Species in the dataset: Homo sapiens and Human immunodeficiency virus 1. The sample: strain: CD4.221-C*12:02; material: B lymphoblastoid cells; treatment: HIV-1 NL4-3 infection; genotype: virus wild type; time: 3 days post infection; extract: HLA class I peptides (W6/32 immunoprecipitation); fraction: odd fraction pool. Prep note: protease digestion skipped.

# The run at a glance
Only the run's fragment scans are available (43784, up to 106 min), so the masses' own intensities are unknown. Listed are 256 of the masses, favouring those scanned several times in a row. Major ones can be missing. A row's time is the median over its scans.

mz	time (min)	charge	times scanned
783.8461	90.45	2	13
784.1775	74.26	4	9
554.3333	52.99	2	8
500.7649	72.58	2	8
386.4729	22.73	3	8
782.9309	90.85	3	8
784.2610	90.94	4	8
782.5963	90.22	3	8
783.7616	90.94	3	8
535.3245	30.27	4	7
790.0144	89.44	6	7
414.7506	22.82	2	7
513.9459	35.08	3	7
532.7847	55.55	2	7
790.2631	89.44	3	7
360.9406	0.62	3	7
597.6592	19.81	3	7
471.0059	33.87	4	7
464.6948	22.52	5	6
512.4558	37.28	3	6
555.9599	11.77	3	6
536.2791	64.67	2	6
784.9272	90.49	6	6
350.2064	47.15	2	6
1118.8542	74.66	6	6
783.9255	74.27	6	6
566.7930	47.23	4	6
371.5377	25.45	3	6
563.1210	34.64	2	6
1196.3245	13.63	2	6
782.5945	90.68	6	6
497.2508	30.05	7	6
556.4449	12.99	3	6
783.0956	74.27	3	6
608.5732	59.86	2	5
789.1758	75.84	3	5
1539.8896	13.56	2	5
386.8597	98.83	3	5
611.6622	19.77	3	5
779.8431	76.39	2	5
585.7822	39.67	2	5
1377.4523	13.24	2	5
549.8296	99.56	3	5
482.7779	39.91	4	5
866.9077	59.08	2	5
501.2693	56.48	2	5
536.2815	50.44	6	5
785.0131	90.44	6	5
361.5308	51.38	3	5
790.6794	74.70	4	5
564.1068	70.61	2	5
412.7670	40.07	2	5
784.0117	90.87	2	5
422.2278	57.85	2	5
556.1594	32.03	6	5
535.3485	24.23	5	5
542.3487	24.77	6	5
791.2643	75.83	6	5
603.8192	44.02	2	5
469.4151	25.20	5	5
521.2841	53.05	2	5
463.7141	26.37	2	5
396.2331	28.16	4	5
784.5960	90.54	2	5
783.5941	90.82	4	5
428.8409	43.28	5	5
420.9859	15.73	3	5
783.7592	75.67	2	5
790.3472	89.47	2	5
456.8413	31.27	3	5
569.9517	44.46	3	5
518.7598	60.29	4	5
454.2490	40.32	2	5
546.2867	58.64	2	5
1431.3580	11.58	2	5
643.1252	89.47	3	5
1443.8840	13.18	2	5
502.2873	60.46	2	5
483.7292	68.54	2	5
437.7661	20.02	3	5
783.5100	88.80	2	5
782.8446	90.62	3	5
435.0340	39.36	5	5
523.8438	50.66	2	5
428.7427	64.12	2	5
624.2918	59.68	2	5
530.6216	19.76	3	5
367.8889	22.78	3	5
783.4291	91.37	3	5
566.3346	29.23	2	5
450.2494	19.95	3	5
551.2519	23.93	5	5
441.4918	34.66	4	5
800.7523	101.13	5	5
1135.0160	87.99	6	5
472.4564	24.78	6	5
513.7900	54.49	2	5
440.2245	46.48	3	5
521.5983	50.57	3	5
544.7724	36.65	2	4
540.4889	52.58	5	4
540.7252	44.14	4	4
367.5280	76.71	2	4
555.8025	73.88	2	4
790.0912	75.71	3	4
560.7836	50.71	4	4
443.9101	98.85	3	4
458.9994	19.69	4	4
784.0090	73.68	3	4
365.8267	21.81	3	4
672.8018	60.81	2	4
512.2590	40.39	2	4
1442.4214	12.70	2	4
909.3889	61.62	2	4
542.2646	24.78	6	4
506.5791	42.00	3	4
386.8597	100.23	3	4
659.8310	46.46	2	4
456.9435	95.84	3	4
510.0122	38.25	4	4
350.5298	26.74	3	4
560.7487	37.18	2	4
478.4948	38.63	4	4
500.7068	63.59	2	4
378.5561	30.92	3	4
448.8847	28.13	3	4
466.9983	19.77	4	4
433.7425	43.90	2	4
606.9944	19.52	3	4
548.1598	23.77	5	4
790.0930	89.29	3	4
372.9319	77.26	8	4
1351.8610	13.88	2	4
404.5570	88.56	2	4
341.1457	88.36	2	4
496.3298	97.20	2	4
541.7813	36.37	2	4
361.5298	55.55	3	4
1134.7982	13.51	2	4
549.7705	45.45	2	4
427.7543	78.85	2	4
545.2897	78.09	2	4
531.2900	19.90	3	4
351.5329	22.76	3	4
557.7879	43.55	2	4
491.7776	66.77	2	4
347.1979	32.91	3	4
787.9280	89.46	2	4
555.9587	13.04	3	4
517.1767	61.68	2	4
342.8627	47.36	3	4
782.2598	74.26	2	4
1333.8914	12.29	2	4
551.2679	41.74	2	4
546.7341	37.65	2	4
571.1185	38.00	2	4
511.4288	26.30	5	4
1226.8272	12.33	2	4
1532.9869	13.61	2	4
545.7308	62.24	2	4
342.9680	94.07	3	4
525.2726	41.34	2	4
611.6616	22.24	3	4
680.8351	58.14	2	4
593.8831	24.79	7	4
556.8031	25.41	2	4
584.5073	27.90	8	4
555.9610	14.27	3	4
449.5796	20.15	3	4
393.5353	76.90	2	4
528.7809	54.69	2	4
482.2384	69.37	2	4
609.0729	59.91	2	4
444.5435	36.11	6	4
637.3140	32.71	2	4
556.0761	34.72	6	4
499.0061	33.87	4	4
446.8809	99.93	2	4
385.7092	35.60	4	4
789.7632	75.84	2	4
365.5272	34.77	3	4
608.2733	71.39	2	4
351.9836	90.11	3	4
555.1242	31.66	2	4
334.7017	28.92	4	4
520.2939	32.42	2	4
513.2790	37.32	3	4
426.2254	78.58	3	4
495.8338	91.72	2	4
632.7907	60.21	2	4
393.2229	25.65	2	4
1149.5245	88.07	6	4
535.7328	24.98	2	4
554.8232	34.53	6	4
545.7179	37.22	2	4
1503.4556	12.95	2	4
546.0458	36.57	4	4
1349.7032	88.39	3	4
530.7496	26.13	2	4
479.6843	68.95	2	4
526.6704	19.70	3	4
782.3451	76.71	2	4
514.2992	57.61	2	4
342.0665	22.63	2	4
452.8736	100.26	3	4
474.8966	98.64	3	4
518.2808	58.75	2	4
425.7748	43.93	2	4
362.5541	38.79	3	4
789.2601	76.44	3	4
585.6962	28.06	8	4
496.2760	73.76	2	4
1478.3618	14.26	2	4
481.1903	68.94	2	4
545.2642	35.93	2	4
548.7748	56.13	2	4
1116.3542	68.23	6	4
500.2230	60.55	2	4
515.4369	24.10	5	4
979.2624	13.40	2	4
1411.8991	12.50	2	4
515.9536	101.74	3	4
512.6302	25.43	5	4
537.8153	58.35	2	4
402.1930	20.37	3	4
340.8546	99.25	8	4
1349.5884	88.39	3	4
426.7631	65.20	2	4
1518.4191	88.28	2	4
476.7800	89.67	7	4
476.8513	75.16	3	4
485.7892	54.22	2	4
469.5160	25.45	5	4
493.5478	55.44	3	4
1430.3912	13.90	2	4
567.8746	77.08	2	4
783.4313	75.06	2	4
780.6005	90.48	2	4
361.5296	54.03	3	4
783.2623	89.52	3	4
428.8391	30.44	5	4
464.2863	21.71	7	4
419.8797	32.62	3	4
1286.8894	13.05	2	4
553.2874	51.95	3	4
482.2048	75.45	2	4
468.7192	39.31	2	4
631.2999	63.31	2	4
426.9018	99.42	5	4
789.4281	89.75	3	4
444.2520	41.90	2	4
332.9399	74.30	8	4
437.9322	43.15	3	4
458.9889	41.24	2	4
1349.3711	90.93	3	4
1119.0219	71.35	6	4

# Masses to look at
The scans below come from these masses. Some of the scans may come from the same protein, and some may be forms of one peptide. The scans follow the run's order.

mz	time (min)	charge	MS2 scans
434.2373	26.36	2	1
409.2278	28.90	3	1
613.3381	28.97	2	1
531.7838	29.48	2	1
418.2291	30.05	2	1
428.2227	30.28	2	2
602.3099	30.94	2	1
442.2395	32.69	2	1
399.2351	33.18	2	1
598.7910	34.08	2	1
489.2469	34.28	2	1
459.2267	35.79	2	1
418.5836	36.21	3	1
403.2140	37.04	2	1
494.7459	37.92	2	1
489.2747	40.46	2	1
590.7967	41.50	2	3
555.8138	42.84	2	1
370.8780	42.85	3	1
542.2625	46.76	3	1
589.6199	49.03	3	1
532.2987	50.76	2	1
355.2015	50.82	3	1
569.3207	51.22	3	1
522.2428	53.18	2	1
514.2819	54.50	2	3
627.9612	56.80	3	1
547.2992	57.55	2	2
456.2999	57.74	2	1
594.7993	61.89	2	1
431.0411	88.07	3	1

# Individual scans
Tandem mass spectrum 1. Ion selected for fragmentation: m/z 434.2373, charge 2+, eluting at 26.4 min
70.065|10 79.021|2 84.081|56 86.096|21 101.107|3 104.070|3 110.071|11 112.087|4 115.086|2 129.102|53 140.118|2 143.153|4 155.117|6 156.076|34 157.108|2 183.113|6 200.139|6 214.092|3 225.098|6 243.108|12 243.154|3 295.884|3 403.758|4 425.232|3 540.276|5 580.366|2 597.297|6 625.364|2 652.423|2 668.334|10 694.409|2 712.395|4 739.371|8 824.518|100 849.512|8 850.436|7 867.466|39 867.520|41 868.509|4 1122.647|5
Best match: KAAGPSLSH - confident
Source protein: Replication protein A 70 kDa DNA-binding subunit (RPA1, P27694)
Ion assignments: 70.065 = immonium P; 84.081 = immonium K-NH3; 86.096 = immonium L/I; 101.107 = a(1); 110.071 = immonium H; 156.076 = y(1); 183.113 = b(2)-NH3; 200.139 = b(2); 225.098 = y(2)-H2O; 243.108 = y(2); 425.232 = precursor-H2O^2+; 540.276 = y(5); 597.297 = y(6); 625.364 = b(7); 668.334 = y(7); 712.395 = b(8); 739.371 = y(8); 867.466 = precursor

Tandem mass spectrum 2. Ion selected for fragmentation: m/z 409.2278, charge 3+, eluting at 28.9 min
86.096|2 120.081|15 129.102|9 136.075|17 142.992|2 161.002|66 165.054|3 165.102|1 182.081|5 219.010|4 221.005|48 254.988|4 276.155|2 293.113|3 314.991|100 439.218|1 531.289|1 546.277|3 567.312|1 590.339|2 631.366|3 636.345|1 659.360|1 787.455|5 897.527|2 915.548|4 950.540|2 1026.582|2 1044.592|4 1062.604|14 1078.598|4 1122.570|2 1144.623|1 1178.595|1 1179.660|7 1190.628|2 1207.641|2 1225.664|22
Best match: FQRNIKKEY - confident
Source protein: Mismatch repair endonuclease PMS2 (PMS2, P54278)
Ion assignments: 86.096 = immonium L/I; 120.081 = immonium F; 136.075 = immonium Y; 182.081 = y(1); 293.113 = y(2)-H2O; 439.218 = y(3); 531.289 = y(8)-NH3^2+; 546.277 = b(4); 567.312 = y(4); 631.366 = a(5); 659.360 = b(5); 787.455 = b(6); 915.548 = b(7); 950.540 = y(7); 1026.582 = b(8)-H2O; 1044.592 = b(8); 1078.598 = y(8); 1225.664 = precursor

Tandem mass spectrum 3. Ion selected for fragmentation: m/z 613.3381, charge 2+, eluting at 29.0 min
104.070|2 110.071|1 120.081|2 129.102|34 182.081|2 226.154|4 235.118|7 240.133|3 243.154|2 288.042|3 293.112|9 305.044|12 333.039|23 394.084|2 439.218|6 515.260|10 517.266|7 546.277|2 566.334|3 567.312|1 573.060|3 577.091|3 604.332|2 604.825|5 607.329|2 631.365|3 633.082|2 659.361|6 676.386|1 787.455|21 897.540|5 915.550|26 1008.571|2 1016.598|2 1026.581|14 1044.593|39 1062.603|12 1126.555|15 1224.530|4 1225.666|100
The same neutral mass as scan 2, in a different charge state and at about the same time. The peaks in common include that scan's b(4), b(5), b(6), b(7), b(8), y(1), y(3) and y(4).
Best match: FQRNIKKEY - confident
Source protein: Mismatch repair endonuclease PMS2 (PMS2, P54278)
Ion assignments: 120.081 = immonium F; 182.081 = y(1); 293.112 = y(2)-H2O; 439.218 = y(3); 546.277 = b(4); 567.312 = y(4); 604.332 = precursor-H2O^2+; 604.825 = precursor-NH3^2+; 631.365 = a(5); 659.361 = b(5); 787.455 = b(6); 897.540 = b(7)-H2O; 915.550 = b(7); 1016.598 = a(8); 1026.581 = b(8)-H2O; 1044.593 = b(8); 1225.666 = precursor

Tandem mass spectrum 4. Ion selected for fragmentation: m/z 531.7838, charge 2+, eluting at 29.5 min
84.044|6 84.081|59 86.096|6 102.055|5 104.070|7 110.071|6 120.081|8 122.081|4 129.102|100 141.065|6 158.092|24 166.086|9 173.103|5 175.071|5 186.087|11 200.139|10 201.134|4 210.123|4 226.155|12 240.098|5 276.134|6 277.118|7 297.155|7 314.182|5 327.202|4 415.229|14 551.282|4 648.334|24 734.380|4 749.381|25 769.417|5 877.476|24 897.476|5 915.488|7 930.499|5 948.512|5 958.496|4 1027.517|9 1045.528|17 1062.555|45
Best match: NAKTPKEQF - confident
Source protein: Multiple inositol polyphosphate phosphatase 1 (MINPP1, Q9UNW1)
Ion assignments: 84.044 = immonium E-H2O; 84.081 = immonium K-NH3; 102.055 = immonium E; 120.081 = immonium F; 158.092 = a(2); 166.086 = y(1); 186.087 = b(2); 276.134 = y(2)-H2O; 277.118 = y(2)-NH3; 297.155 = b(3)-NH3; 314.182 = b(3); 327.202 = internal KTP; 415.229 = b(4); 551.282 = y(4); 648.334 = y(5); 749.381 = y(6); 769.417 = b(7); 877.476 = y(7); 897.476 = b(8); 930.499 = y(8)-H2O; 948.512 = y(8); 1062.555 = precursor

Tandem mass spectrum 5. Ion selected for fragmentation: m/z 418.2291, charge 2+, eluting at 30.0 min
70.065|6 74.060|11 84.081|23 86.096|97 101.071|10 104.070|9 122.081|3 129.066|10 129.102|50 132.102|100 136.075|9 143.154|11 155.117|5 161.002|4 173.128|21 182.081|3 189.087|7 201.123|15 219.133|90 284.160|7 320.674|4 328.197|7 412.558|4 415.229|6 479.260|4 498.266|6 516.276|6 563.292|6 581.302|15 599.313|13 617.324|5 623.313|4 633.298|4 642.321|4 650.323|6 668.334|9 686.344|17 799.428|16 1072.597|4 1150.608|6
Best match: GAKASTTSL - confident
Source protein: Cap-specific mRNA (nucleoside-2'-O-)-methyltransferase 1 (CMTR1, Q8N1G2)
Ion assignments: 74.060 = immonium T; 84.081 = immonium K-NH3; 86.096 = immonium L/I; 101.071 = a(2); 129.066 = b(2); 132.102 = y(1); 189.087 = internal ST; 201.123 = y(2)-H2O; 219.133 = y(2); 328.197 = b(4); 415.229 = b(5); 498.266 = b(6)-H2O; 516.276 = b(6); 599.313 = b(7)-H2O; 617.324 = b(7); 686.344 = b(8)-H2O

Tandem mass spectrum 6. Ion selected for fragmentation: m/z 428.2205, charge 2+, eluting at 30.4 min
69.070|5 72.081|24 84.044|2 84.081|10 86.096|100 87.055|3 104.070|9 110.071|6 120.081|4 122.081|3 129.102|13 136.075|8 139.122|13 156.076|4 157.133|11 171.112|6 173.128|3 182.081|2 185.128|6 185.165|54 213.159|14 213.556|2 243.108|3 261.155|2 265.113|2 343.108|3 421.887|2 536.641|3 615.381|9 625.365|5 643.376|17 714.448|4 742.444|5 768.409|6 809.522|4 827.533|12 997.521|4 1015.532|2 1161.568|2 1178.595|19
Best match: LANGGSLSH - fairly confident
Source protein: Alkyldihydroxyacetonephosphate synthase, peroxisomal (AGPS, O00116)
Ion assignments: 86.096 = immonium L/I; 87.055 = immonium N; 110.071 = immonium H; 156.076 = y(1); 157.133 = a(2); 185.128 = b(2); 243.108 = y(2)

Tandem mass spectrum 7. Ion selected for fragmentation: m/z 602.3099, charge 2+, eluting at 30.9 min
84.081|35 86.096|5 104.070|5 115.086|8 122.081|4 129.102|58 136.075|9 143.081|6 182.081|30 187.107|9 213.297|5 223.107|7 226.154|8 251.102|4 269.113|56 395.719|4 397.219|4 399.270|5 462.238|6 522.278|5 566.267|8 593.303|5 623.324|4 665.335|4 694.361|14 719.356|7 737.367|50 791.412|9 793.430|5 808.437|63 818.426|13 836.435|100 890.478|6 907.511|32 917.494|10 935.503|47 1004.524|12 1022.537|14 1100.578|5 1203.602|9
Best match: AAKGGHTNVVSY - confident
Source protein: Ankyrin repeat and KH domain-containing protein 1 (ANKHD1, Q8IWZ3)
Ion assignments: 84.081 = immonium K-NH3; 115.086 = a(2); 136.075 = immonium Y; 143.081 = b(2); 182.081 = y(1); 187.107 = internal VS; 251.102 = y(2)-H2O; 269.113 = y(2); 522.278 = b(6); 593.303 = precursor-H2O^2+; 623.324 = b(7); 719.356 = b(8)-H2O; 737.367 = b(8); 808.437 = a(9); 818.426 = b(9)-H2O; 836.435 = b(9); 907.511 = a(10); 917.494 = b(10)-H2O; 935.503 = b(10); 1004.524 = b(11)-H2O; 1022.537 = b(11); 1203.602 = precursor

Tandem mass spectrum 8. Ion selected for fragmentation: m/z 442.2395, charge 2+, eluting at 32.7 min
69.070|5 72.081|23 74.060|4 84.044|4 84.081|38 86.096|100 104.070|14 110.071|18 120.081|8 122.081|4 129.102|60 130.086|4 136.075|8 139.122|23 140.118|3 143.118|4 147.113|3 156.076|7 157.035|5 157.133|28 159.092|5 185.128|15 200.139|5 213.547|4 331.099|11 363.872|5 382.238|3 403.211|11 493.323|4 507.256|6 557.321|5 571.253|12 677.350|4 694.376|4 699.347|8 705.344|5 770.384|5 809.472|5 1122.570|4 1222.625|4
Best match: unassigned

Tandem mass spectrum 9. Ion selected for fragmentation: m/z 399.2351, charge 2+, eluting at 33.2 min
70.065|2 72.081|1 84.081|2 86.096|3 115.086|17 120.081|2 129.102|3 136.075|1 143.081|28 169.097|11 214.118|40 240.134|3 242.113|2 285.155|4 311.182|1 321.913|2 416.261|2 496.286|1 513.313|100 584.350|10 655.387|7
Best match: AAAAPRAVA - fairly confident
Source protein: Polyadenylate-binding protein 4 (PABPC4, Q13310)
Ion assignments: 70.065 = immonium P; 72.081 = immonium V; 115.086 = a(2); 143.081 = b(2); 169.097 = internal AP; 214.118 = b(3); 240.134 = internal AAP; 285.155 = b(4); 416.261 = y(4); 496.286 = y(5)-NH3; 513.313 = y(5); 584.350 = y(6); 655.387 = y(7)

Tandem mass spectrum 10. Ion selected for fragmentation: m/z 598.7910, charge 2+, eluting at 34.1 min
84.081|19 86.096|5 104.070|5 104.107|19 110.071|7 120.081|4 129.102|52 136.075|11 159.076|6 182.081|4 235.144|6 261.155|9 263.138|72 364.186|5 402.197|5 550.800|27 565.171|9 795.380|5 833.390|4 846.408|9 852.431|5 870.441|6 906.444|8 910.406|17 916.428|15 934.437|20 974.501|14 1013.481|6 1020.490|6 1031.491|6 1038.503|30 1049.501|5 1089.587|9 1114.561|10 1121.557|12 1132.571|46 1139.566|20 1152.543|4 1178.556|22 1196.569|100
Best match: SAKDARGM(ox)TPF - confident
Source protein: E3 ubiquitin-protein ligase UBR5 (UBR5, O95071)
Ion assignments: 84.081 = immonium K-NH3; 120.081 = immonium F; 159.076 = b(2); 263.138 = y(2); 364.186 = y(3); 402.197 = b(4); 795.380 = y(7); 833.390 = b(8); 846.408 = y(8)-CH4SO; 870.441 = b(9)-CH4SO; 906.444 = a(9); 910.406 = y(8); 916.428 = b(9)-H2O; 934.437 = b(9); 974.501 = y(9)-CH4SO; 1013.481 = b(10)-H2O; 1020.490 = y(9)-H2O; 1031.491 = b(10); 1038.503 = y(9); 1196.569 = precursor

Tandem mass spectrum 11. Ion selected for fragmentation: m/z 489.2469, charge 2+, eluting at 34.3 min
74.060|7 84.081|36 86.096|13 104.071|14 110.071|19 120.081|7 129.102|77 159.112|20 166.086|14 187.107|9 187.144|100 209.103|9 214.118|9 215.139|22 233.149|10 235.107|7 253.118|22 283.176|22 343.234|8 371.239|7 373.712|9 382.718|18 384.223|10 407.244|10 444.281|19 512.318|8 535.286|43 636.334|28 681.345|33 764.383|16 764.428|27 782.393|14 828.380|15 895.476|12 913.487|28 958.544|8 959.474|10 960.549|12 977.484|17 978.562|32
Best match: HAKGFGM(ox)TL - fairly confident
Source protein: Cap-specific mRNA (nucleoside-2'-O-)-methyltransferase 1 (CMTR1, Q8N1G2)
Ion assignments: 74.060 = immonium T; 84.081 = immonium K-NH3; 86.096 = immonium L/I; 110.071 = immonium H; 120.081 = immonium F; 209.103 = b(2); 215.139 = y(2)-H2O; 233.149 = y(2); 681.345 = b(7)-CH4SO; 782.393 = b(8)-CH4SO; 828.380 = b(8)-H2O; 977.484 = precursor
Likely co-fragmented peptide: TLKTPGKSF, 2+, precursor 489.78. Ions: 166.086 = y(1); 253.118 = y(2); 343.234 = b(3); 444.281 = b(4); 535.286 = y(5); 636.334 = y(6); 764.428 = y(7)

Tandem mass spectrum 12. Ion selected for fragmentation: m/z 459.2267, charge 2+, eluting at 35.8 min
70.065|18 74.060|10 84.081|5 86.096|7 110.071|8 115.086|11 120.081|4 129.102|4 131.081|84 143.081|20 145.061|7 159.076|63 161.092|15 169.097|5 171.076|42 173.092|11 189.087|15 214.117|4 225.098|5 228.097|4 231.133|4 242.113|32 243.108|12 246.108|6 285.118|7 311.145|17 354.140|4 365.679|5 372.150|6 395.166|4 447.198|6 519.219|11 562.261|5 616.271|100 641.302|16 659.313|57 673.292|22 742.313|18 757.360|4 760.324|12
Best match: AAATAAAHSF - tentative; or STLMELSH - doubtful
More than one sequence is compatible with the scan.
Source protein: Hairy/enhancer-of-split related with YRPW motif protein 2 (HEY2, Q9UBP5), if the peptide is right
Ion assignments, assuming the first: 74.060 = immonium T; 110.071 = immonium H; 115.086 = a(2); 120.081 = immonium F; 143.081 = b(2); 214.117 = b(3); 757.360 = y(8)-H2O

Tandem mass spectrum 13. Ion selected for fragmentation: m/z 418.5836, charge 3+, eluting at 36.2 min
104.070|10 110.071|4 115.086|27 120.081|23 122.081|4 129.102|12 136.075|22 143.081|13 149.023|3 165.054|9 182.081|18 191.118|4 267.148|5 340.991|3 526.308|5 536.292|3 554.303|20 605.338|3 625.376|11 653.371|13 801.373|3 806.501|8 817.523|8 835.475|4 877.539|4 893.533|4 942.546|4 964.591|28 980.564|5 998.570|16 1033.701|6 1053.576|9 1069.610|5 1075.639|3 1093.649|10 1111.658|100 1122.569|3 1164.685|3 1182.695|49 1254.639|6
Best match: AAFFVRKKSSL - confident
Source protein: N-acetyltransferase ESCO2 (ESCO2, Q56NI9)
Ion assignments: 115.086 = a(2); 120.081 = immonium F; 143.081 = b(2); 817.523 = y(7); 964.591 = y(8); 1093.649 = y(9)-H2O; 1111.658 = y(9); 1164.685 = y(10)-H2O; 1182.695 = y(10)

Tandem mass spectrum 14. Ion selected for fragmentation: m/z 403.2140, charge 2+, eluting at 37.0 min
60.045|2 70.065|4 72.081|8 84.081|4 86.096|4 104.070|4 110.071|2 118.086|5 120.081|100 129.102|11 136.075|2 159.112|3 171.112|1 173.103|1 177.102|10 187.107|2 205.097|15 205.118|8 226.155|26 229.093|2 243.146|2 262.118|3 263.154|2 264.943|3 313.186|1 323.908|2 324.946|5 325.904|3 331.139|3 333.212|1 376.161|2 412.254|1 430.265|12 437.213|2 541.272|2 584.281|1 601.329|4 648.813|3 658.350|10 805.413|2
Best match: FGGNPKSV - confident
Source protein: Cholinesterase (BCHE, P06276)
Ion assignments: 60.045 = immonium S; 70.065 = immonium P; 72.081 = immonium V; 84.081 = immonium K-NH3; 118.086 = y(1); 120.081 = immonium F; 177.102 = a(2); 187.107 = y(2)-H2O; 205.097 = b(2); 205.118 = y(2); 226.155 = internal PK; 229.093 = internal GGN; 262.118 = b(3); 313.186 = internal PKS; 333.212 = y(3); 376.161 = b(4); 412.254 = y(4)-H2O; 430.265 = y(4); 584.281 = b(6)-NH3; 601.329 = y(6); 658.350 = y(7); 805.413 = precursor

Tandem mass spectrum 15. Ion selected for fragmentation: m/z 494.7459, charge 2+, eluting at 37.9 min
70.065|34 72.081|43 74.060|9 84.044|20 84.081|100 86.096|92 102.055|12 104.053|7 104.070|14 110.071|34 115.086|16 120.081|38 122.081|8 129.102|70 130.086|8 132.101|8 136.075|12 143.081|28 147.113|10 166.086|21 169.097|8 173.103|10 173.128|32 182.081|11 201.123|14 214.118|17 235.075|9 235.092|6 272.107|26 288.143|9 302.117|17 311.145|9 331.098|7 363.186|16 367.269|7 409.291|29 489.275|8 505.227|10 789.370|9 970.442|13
Best match: AAAATAAAHSF - fairly confident
Source protein: Hairy/enhancer-of-split related with YRPW motif protein 2 (HEY2, Q9UBP5)
Ion assignments: 74.060 = immonium T; 110.071 = immonium H; 115.086 = a(2); 120.081 = immonium F; 143.081 = b(2); 166.086 = y(1); 214.118 = b(3)

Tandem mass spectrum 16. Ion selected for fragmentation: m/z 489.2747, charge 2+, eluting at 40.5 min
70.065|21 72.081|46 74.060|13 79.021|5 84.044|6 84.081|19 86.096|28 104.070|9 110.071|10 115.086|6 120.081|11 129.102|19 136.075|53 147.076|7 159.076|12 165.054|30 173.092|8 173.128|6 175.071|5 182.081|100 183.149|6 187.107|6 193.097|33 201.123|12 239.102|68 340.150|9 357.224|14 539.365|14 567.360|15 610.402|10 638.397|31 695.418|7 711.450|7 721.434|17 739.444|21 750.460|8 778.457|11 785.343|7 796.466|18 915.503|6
Best match: VTRPIATGY - confident
Source protein: Intraflagellar transport protein 88 homolog (IFT88, Q13099)
Ion assignments: 70.065 = immonium P; 72.081 = immonium V; 74.060 = immonium T; 86.096 = immonium L/I; 136.075 = immonium Y; 159.076 = internal TG; 173.092 = internal AT; 173.128 = a(2); 182.081 = y(1); 201.123 = b(2); 239.102 = y(2); 340.150 = y(3); 357.224 = b(3); 539.365 = a(5); 567.360 = b(5); 610.402 = a(6); 638.397 = b(6); 711.450 = a(7); 721.434 = b(7)-H2O; 739.444 = b(7); 778.457 = b(8)-H2O; 796.466 = b(8)

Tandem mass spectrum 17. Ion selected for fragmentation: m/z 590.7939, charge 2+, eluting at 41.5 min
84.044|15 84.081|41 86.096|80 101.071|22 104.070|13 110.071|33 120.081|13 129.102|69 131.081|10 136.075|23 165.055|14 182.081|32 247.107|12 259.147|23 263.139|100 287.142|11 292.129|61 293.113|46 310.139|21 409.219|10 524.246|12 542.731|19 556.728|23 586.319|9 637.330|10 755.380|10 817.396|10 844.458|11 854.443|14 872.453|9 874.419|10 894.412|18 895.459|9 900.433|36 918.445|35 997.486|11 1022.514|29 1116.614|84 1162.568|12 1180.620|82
Compared with scan 10, the neutral mass is about 15.99 Da lighter. Recurring here: that scan's y(2). Moved by the same mass: that scan's b(8) to 817.396, b(9) to 918.445, y(8) to 894.412, y(9) to 1022.514.
Best match: SAKDARGMTPF - fairly confident
Source protein: E3 ubiquitin-protein ligase UBR5 (UBR5, O95071)
Ion assignments: 84.081 = immonium K-NH3; 120.081 = immonium F; 131.081 = a(2); 263.139 = y(2); 817.396 = b(8); 894.412 = y(8); 900.433 = b(9)-H2O; 918.445 = b(9); 997.486 = b(10)-H2O; 1022.514 = y(9)

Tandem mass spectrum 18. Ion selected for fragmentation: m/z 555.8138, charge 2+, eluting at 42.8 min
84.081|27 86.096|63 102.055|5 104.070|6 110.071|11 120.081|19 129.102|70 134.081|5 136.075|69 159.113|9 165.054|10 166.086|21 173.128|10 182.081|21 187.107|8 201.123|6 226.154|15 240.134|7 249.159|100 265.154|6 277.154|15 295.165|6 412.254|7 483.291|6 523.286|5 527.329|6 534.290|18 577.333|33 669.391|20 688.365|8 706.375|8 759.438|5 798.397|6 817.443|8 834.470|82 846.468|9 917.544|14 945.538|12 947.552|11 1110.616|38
Best match: YIKEPKSVF - confident
Source protein: Isoleucine--tRNA ligase, mitochondrial (IARS2, Q9NSE4)
Ion assignments: 84.081 = immonium K-NH3; 86.096 = immonium L/I; 102.055 = immonium E; 120.081 = immonium F; 136.075 = immonium Y; 159.113 = internal SV-CO; 166.086 = y(1); 187.107 = internal SV; 226.154 = internal PK; 249.159 = a(2); 265.154 = y(2); 277.154 = b(2); 412.254 = internal PKSV; 483.291 = internal KEPK; 534.290 = b(4); 577.333 = y(5); 688.365 = y(6)-H2O; 706.375 = y(6); 759.438 = b(6); 817.443 = y(7)-NH3; 834.470 = y(7); 846.468 = b(7); 917.544 = a(8); 945.538 = b(8); 947.552 = y(8); 1110.616 = precursor

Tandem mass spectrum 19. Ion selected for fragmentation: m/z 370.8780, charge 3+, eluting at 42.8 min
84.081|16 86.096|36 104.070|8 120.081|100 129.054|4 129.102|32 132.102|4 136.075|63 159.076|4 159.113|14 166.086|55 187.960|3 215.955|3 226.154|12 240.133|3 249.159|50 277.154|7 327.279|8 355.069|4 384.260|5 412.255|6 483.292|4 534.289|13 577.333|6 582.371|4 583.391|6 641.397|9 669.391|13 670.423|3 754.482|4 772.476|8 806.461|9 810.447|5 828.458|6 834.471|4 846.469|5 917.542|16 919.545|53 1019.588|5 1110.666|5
The same neutral mass as scan 18, at another charge and at about the same time. Shared peaks include that scan's b(2), b(4), b(7), y(1), y(5) and y(7).
Best match: YIKEPKSVF - confident
Source protein: Isoleucine--tRNA ligase, mitochondrial (IARS2, Q9NSE4)
Ion assignments: 84.081 = immonium K-NH3; 86.096 = immonium L/I; 120.081 = immonium F; 136.075 = immonium Y; 166.086 = y(1); 226.154 = internal PK; 249.159 = a(2); 277.154 = b(2); 412.255 = internal PKSV; 483.292 = internal KEPK; 534.289 = b(4); 577.333 = y(5); 828.458 = b(7)-H2O; 834.471 = y(7); 846.469 = b(7)

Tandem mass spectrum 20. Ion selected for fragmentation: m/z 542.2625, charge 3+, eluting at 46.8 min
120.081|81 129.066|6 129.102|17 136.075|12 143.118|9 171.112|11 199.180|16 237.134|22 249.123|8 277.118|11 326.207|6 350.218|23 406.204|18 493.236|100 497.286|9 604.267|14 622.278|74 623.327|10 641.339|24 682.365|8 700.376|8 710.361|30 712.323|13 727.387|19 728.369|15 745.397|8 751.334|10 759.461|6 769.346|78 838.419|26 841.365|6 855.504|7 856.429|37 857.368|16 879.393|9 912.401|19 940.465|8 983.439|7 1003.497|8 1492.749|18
Best match: VHLFSGSQFESSRSG - confident
Source protein: Disintegrin and metalloproteinase domain-containing protein 22 (ADAM22, Q9P0K1)
Ion assignments: 120.081 = immonium F; 237.134 = b(2); 249.123 = internal FE-CO; 277.118 = internal FE; 350.218 = b(3); 406.204 = y(4); 493.236 = y(5); 497.286 = b(4); 604.267 = y(6)-H2O; 622.278 = y(6); 623.327 = b(6)-H2O; 641.339 = b(6); 700.376 = a(7); 710.361 = b(7)-H2O; 728.369 = b(7); 751.334 = y(7)-H2O; 769.346 = y(7); 838.419 = b(8)-H2O; 856.429 = b(8); 879.393 = y(8)-H2O; 1003.497 = b(9)

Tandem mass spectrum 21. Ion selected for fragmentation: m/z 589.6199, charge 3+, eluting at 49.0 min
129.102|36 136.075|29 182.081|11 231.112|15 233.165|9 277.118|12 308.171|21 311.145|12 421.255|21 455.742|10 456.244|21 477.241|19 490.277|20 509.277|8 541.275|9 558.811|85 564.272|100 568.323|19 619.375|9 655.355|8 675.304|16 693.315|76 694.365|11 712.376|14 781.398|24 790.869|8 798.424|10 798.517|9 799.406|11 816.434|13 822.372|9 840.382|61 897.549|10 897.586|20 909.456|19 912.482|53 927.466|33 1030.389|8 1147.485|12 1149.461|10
Best match: AVHLFSGSQFESSRSGA - confident
Source protein: Disintegrin and metalloproteinase domain-containing protein 22 (ADAM22, Q9P0K1)
Ion assignments: 277.118 = internal FE; 308.171 = b(3); 421.255 = b(4); 477.241 = y(5); 564.272 = y(6); 568.323 = b(5); 655.355 = b(6); 675.304 = y(7)-H2O; 693.315 = y(7); 694.365 = b(7)-H2O; 712.376 = b(7); 781.398 = b(8)-H2O; 799.406 = b(8); 822.372 = y(8)-H2O; 840.382 = y(8); 909.456 = b(9)-H2O; 927.466 = b(9)

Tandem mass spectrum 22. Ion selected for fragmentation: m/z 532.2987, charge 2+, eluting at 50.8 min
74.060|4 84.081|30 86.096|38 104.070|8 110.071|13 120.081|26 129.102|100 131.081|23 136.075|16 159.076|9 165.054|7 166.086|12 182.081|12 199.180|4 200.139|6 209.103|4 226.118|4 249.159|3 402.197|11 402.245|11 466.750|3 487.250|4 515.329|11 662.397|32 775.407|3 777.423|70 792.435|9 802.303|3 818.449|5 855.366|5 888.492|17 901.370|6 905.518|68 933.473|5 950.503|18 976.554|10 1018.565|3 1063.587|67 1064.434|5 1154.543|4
Best match: SAKDFIRNL - confident
Source protein: Calcium/calmodulin-dependent protein kinase type 1D (CAMK1D, Q8IU85)
Ion assignments: 84.081 = immonium K-NH3; 86.096 = immonium L/I; 120.081 = immonium F; 131.081 = a(2); 159.076 = b(2); 200.139 = internal AK; 402.197 = b(4); 402.245 = y(3); 466.750 = b(8)^2+; 515.329 = y(4); 662.397 = y(5); 777.423 = y(6); 818.449 = b(7); 888.492 = y(7)-NH3; 905.518 = y(7); 976.554 = y(8); 1063.587 = precursor

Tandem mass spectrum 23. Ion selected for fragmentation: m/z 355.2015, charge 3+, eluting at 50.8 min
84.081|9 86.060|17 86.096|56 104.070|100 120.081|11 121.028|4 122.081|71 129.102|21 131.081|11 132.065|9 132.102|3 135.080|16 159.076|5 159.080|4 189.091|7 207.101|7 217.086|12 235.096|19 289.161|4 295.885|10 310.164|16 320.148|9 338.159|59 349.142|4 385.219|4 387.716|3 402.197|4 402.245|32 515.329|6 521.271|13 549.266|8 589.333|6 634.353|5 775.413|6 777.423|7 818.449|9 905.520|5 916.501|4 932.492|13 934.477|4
Same neutral mass as scan 22, at another charge and at about the same time. The peaks in common include scan 22's b(2), b(4), b(7), y(3), y(4), y(6) and y(7).
Best match: SAKDFIRNL - confident
Source protein: Calcium/calmodulin-dependent protein kinase type 1D (CAMK1D, Q8IU85)
Ion assignments: 84.081 = immonium K-NH3; 86.096 = immonium L/I; 120.081 = immonium F; 131.081 = a(2); 132.102 = y(1); 159.076 = b(2); 385.219 = y(3)-NH3; 402.197 = b(4); 402.245 = y(3); 515.329 = y(4); 521.271 = a(5); 549.266 = b(5); 777.423 = y(6); 818.449 = b(7); 905.520 = y(7); 932.492 = b(8)

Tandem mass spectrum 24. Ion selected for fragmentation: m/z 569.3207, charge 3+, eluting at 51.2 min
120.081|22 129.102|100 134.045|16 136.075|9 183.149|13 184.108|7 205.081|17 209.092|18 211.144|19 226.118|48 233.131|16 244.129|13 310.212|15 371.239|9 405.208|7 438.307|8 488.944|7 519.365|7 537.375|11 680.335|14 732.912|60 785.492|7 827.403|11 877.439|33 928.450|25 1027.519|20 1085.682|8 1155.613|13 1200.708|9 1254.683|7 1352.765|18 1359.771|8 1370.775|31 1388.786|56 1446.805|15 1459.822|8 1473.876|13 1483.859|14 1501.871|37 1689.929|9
Best match: REILKGKLFDSTIAD - fairly confident
Source protein: NudC domain-containing protein 2 (NUDCD2, Q8WVJ2)
Ion assignments: 120.081 = immonium F; 134.045 = y(1); 205.081 = y(2); 371.239 = a(3); 1085.682 = b(9); 1200.708 = b(10); 1370.775 = b(12)-H2O; 1388.786 = b(12); 1473.876 = a(13); 1483.859 = b(13)-H2O; 1501.871 = b(13)

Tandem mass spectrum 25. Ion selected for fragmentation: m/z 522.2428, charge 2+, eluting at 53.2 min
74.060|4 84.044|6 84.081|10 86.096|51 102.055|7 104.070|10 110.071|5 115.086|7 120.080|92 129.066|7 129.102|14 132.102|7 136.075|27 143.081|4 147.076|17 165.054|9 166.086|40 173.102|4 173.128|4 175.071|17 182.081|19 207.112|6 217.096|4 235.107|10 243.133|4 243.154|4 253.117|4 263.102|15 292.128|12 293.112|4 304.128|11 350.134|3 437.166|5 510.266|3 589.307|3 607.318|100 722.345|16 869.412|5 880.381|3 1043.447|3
Best match: SSFDPSRTF - confident
Source protein: Transcription factor E2-alpha (TCF3, P15923)
Ion assignments: 74.060 = immonium T; 120.080 = immonium F; 147.076 = a(2); 166.086 = y(1); 175.071 = b(2); 207.112 = internal SF-CO; 217.096 = internal SF-H2O; 235.107 = internal SF; 263.102 = internal FD; 304.128 = b(3)-H2O; 350.134 = internal SFD; 437.166 = b(4); 510.266 = y(4); 589.307 = y(5)-H2O; 607.318 = y(5); 722.345 = y(6); 869.412 = y(7)

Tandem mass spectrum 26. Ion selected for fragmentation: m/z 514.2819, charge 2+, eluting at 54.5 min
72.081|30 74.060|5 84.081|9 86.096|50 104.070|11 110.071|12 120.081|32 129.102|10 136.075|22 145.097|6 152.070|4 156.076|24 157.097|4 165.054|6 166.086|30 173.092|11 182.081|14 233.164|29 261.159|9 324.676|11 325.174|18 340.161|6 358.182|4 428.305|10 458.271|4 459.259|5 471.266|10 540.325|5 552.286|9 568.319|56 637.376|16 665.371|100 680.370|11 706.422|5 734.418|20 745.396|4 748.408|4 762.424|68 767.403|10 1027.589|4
Best match: FISPNITVH - fairly confident
Source protein: Succinyl-CoA:3-ketoacid coenzyme A transferase 1, mitochondrial (OXCT1, P55809)
Ion assignments: 72.081 = immonium V; 74.060 = immonium T; 86.096 = immonium L/I; 110.071 = immonium H; 120.081 = immonium F; 156.076 = y(1); 233.164 = a(2); 261.159 = b(2); 680.370 = y(6); 767.403 = y(7)
Likely co-fragmented peptide: NSRIPPPVF, 2+, precursor 513.79. Ions: 166.086 = y(1); 358.182 = b(3); 459.259 = y(4); 471.266 = b(4); 568.319 = b(5); 665.371 = b(6); 762.424 = b(7)

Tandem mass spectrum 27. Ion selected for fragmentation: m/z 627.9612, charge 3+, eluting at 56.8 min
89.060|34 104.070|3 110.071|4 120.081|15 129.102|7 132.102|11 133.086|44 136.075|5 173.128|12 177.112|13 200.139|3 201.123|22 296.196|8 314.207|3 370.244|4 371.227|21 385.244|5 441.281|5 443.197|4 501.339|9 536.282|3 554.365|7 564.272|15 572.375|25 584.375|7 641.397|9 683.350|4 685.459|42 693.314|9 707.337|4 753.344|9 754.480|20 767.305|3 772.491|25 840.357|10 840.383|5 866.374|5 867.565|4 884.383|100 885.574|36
Against scan 21, this peptide measures about 115.02 Da heavier. Recurring here: that scan's y(6), y(7) and y(8). Shifted by that mass: that scan's b(4) to 536.282 (b(5) here), b(5) to 683.350 (b(6) here).
Best match: DAVHLFSGSQFESSRSGA - fairly confident
Source protein: Disintegrin and metalloproteinase domain-containing protein 22 (ADAM22, Q9P0K1)
Ion assignments: 110.071 = immonium H; 120.081 = immonium F; 536.282 = b(5); 564.272 = y(6); 683.350 = b(6); 693.314 = y(7); 840.383 = y(8)

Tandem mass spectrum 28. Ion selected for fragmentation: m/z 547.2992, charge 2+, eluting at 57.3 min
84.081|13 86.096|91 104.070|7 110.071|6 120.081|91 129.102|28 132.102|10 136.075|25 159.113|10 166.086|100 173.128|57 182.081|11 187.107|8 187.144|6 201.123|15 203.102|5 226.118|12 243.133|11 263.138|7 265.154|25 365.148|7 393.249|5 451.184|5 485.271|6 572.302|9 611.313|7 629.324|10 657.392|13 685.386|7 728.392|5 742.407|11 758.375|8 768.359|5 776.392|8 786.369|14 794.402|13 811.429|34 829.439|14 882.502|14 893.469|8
Best match: SIKENIGSVF - confident
Source protein: Mismatch repair endonuclease PMS2 (PMS2, P54278)
Ion assignments: 84.081 = immonium K-NH3; 86.096 = immonium L/I; 120.081 = immonium F; 159.113 = internal SV-CO; 166.086 = y(1); 173.128 = a(2); 187.107 = internal SV; 201.123 = b(2); 265.154 = y(2); 485.271 = internal IKEN; 572.302 = b(5); 657.392 = a(6); 685.386 = b(6); 742.407 = b(7); 811.429 = b(8)-H2O; 829.439 = b(8); 893.469 = y(8)

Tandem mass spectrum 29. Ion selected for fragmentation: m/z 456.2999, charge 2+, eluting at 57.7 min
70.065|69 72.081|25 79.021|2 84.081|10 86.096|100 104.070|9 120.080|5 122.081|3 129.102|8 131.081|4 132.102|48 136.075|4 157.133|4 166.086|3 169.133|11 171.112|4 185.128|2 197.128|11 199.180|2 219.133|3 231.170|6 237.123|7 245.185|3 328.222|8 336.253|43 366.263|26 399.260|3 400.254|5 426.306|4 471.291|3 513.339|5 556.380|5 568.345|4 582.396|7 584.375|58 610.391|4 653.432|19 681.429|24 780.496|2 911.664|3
Best match: SAKLIAPVI - confident
Source protein: Intraflagellar transport protein 88 homolog (IFT88, Q13099)
Ion assignments: 70.065 = immonium P; 72.081 = immonium V; 84.081 = immonium K-NH3; 86.096 = immonium L/I; 131.081 = a(2); 132.102 = y(1); 157.133 = internal IA-CO; 169.133 = internal PV-CO; 185.128 = internal IA; 197.128 = internal PV; 231.170 = y(2); 328.222 = y(3); 399.260 = y(4); 400.254 = b(4); 426.306 = internal AKLI; 513.339 = b(5); 556.380 = a(6); 584.375 = b(6); 653.432 = a(7); 681.429 = b(7); 780.496 = b(8)

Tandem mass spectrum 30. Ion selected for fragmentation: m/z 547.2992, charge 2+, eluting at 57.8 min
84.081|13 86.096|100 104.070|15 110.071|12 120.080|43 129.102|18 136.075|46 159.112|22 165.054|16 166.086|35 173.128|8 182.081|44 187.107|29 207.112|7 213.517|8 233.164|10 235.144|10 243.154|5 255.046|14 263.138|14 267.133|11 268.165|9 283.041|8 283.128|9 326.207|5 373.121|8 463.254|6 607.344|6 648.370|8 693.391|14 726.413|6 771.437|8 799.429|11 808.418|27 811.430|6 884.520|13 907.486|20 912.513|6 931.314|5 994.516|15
Best match: VSVDERLIY - confident
Source protein: PRELI domain containing protein 3B (PRELID3B, Q9Y3B1)
Ion assignments: 86.096 = immonium L/I; 136.075 = immonium Y; 159.112 = a(2); 182.081 = y(1); 187.107 = b(2); 268.165 = b(3)-H2O; 693.391 = y(5); 771.437 = a(7); 799.429 = b(7); 808.418 = y(6); 884.520 = a(8); 907.486 = y(7); 912.513 = b(8); 994.516 = y(8)

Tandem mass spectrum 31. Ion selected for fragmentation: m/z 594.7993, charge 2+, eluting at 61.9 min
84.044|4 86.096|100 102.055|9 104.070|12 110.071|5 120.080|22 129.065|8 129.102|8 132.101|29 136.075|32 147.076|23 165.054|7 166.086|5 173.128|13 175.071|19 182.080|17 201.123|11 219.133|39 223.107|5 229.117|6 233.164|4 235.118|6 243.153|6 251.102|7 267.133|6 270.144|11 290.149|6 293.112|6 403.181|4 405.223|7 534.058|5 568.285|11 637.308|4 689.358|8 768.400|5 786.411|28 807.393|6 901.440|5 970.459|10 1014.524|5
Best match: SSIDPHGLYSL - confident
Source protein: Transcription regulator protein BACH1 (BACH1, O14867)
Ion assignments: 86.096 = immonium L/I; 110.071 = immonium H; 132.101 = y(1); 136.075 = immonium Y; 147.076 = a(2); 175.071 = b(2); 201.123 = y(2)-H2O; 219.133 = y(2); 223.107 = internal YS-CO; 229.117 = internal ID; 235.118 = internal PH; 251.102 = internal YS; 270.144 = b(3)-H2O; 403.181 = b(4); 405.223 = internal PHGL; 568.285 = internal PHGLY; 689.358 = y(6); 768.400 = y(7)-H2O; 786.411 = y(7); 807.393 = b(8); 901.440 = y(8); 970.459 = b(9); 1014.524 = y(9)

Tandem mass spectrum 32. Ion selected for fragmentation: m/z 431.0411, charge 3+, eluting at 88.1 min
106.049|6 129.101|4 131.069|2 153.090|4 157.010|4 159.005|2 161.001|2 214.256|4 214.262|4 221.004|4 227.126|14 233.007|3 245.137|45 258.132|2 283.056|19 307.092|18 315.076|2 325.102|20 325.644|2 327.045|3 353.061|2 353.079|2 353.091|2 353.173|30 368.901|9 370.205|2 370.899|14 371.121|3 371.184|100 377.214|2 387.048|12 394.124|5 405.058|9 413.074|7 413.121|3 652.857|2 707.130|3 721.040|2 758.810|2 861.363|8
Best match: unidentified

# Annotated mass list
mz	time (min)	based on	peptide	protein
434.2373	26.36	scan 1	KAAGPSLSH	RPA1
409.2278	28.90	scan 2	FQRNIKKEY	PMS2
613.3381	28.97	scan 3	FQRNIKKEY	PMS2
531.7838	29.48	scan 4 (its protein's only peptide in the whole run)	NAKTPKEQF	MINPP1 (rests on one peptide)
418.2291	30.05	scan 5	GAKASTTSL	CMTR1
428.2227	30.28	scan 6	LANGGSLSH	AGPS
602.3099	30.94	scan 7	AAKGGHTNVVSY	ANKHD1
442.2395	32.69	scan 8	unassigned	-
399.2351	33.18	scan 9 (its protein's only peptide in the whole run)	AAAAPRAVA	PABPC4 (rests on one peptide)
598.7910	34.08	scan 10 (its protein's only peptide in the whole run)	SAKDARGM(ox)TPF	UBR5 (rests on one peptide)
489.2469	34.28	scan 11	HAKGFGM(ox)TL	CMTR1
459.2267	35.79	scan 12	AAATAAAHSF (only a guess)	HEY2, if the peptide is right
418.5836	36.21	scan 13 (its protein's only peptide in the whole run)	AAFFVRKKSSL	ESCO2 (rests on one peptide)
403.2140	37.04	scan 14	FGGNPKSV	BCHE
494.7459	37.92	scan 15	AAAATAAAHSF	HEY2
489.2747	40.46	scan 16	VTRPIATGY	IFT88
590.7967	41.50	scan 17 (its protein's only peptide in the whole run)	SAKDARGMTPF	UBR5 (rests on one peptide)
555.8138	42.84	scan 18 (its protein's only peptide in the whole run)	YIKEPKSVF	IARS2 (rests on one peptide)
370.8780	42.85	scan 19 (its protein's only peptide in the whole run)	YIKEPKSVF	IARS2 (rests on one peptide)
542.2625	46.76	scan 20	VHLFSGSQFESSRSG	ADAM22
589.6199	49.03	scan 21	AVHLFSGSQFESSRSGA	ADAM22
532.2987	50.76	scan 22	SAKDFIRNL	CAMK1D
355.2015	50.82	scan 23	SAKDFIRNL	CAMK1D
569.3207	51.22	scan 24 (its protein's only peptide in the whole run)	REILKGKLFDSTIAD	NUDCD2 (rests on one peptide)
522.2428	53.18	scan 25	SSFDPSRTF	TCF3
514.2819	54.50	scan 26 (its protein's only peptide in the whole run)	FISPNITVH	OXCT1 (rests on one peptide)
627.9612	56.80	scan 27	DAVHLFSGSQFESSRSGA	ADAM22
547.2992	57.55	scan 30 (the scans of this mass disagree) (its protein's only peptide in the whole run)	VSVDERLIY	PRELID3B (rests on one peptide)
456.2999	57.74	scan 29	SAKLIAPVI	IFT88
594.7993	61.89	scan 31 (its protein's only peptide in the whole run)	SSIDPHGLYSL	BACH1 (rests on one peptide)
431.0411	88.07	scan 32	unassigned	-

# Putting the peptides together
- Scans 2, 3 and 28: 2 peptides of Mismatch repair endonuclease PMS2 (PMS2, P54278). These scans cover residues 173-181 and 222-231 of its 862 residues.
- Scans 5 and 11: 2 peptides of Cap-specific mRNA (nucleoside-2'-O-)-methyltransferase 1 (CMTR1, Q8N1G2). These scans cover residues 42-50 and 294-302 of its 835 residues.
- Scans 16 and 29: 2 peptides of Intraflagellar transport protein 88 homolog (IFT88, Q13099). These scans cover residues 61-69 and 382-390 of its 824 residues.
- Scans 20, 21 and 27: 3 peptides of Disintegrin and metalloproteinase domain-containing protein 22 (ADAM22, Q9P0K1). These scans cover residues 325-342 of its 906 residues.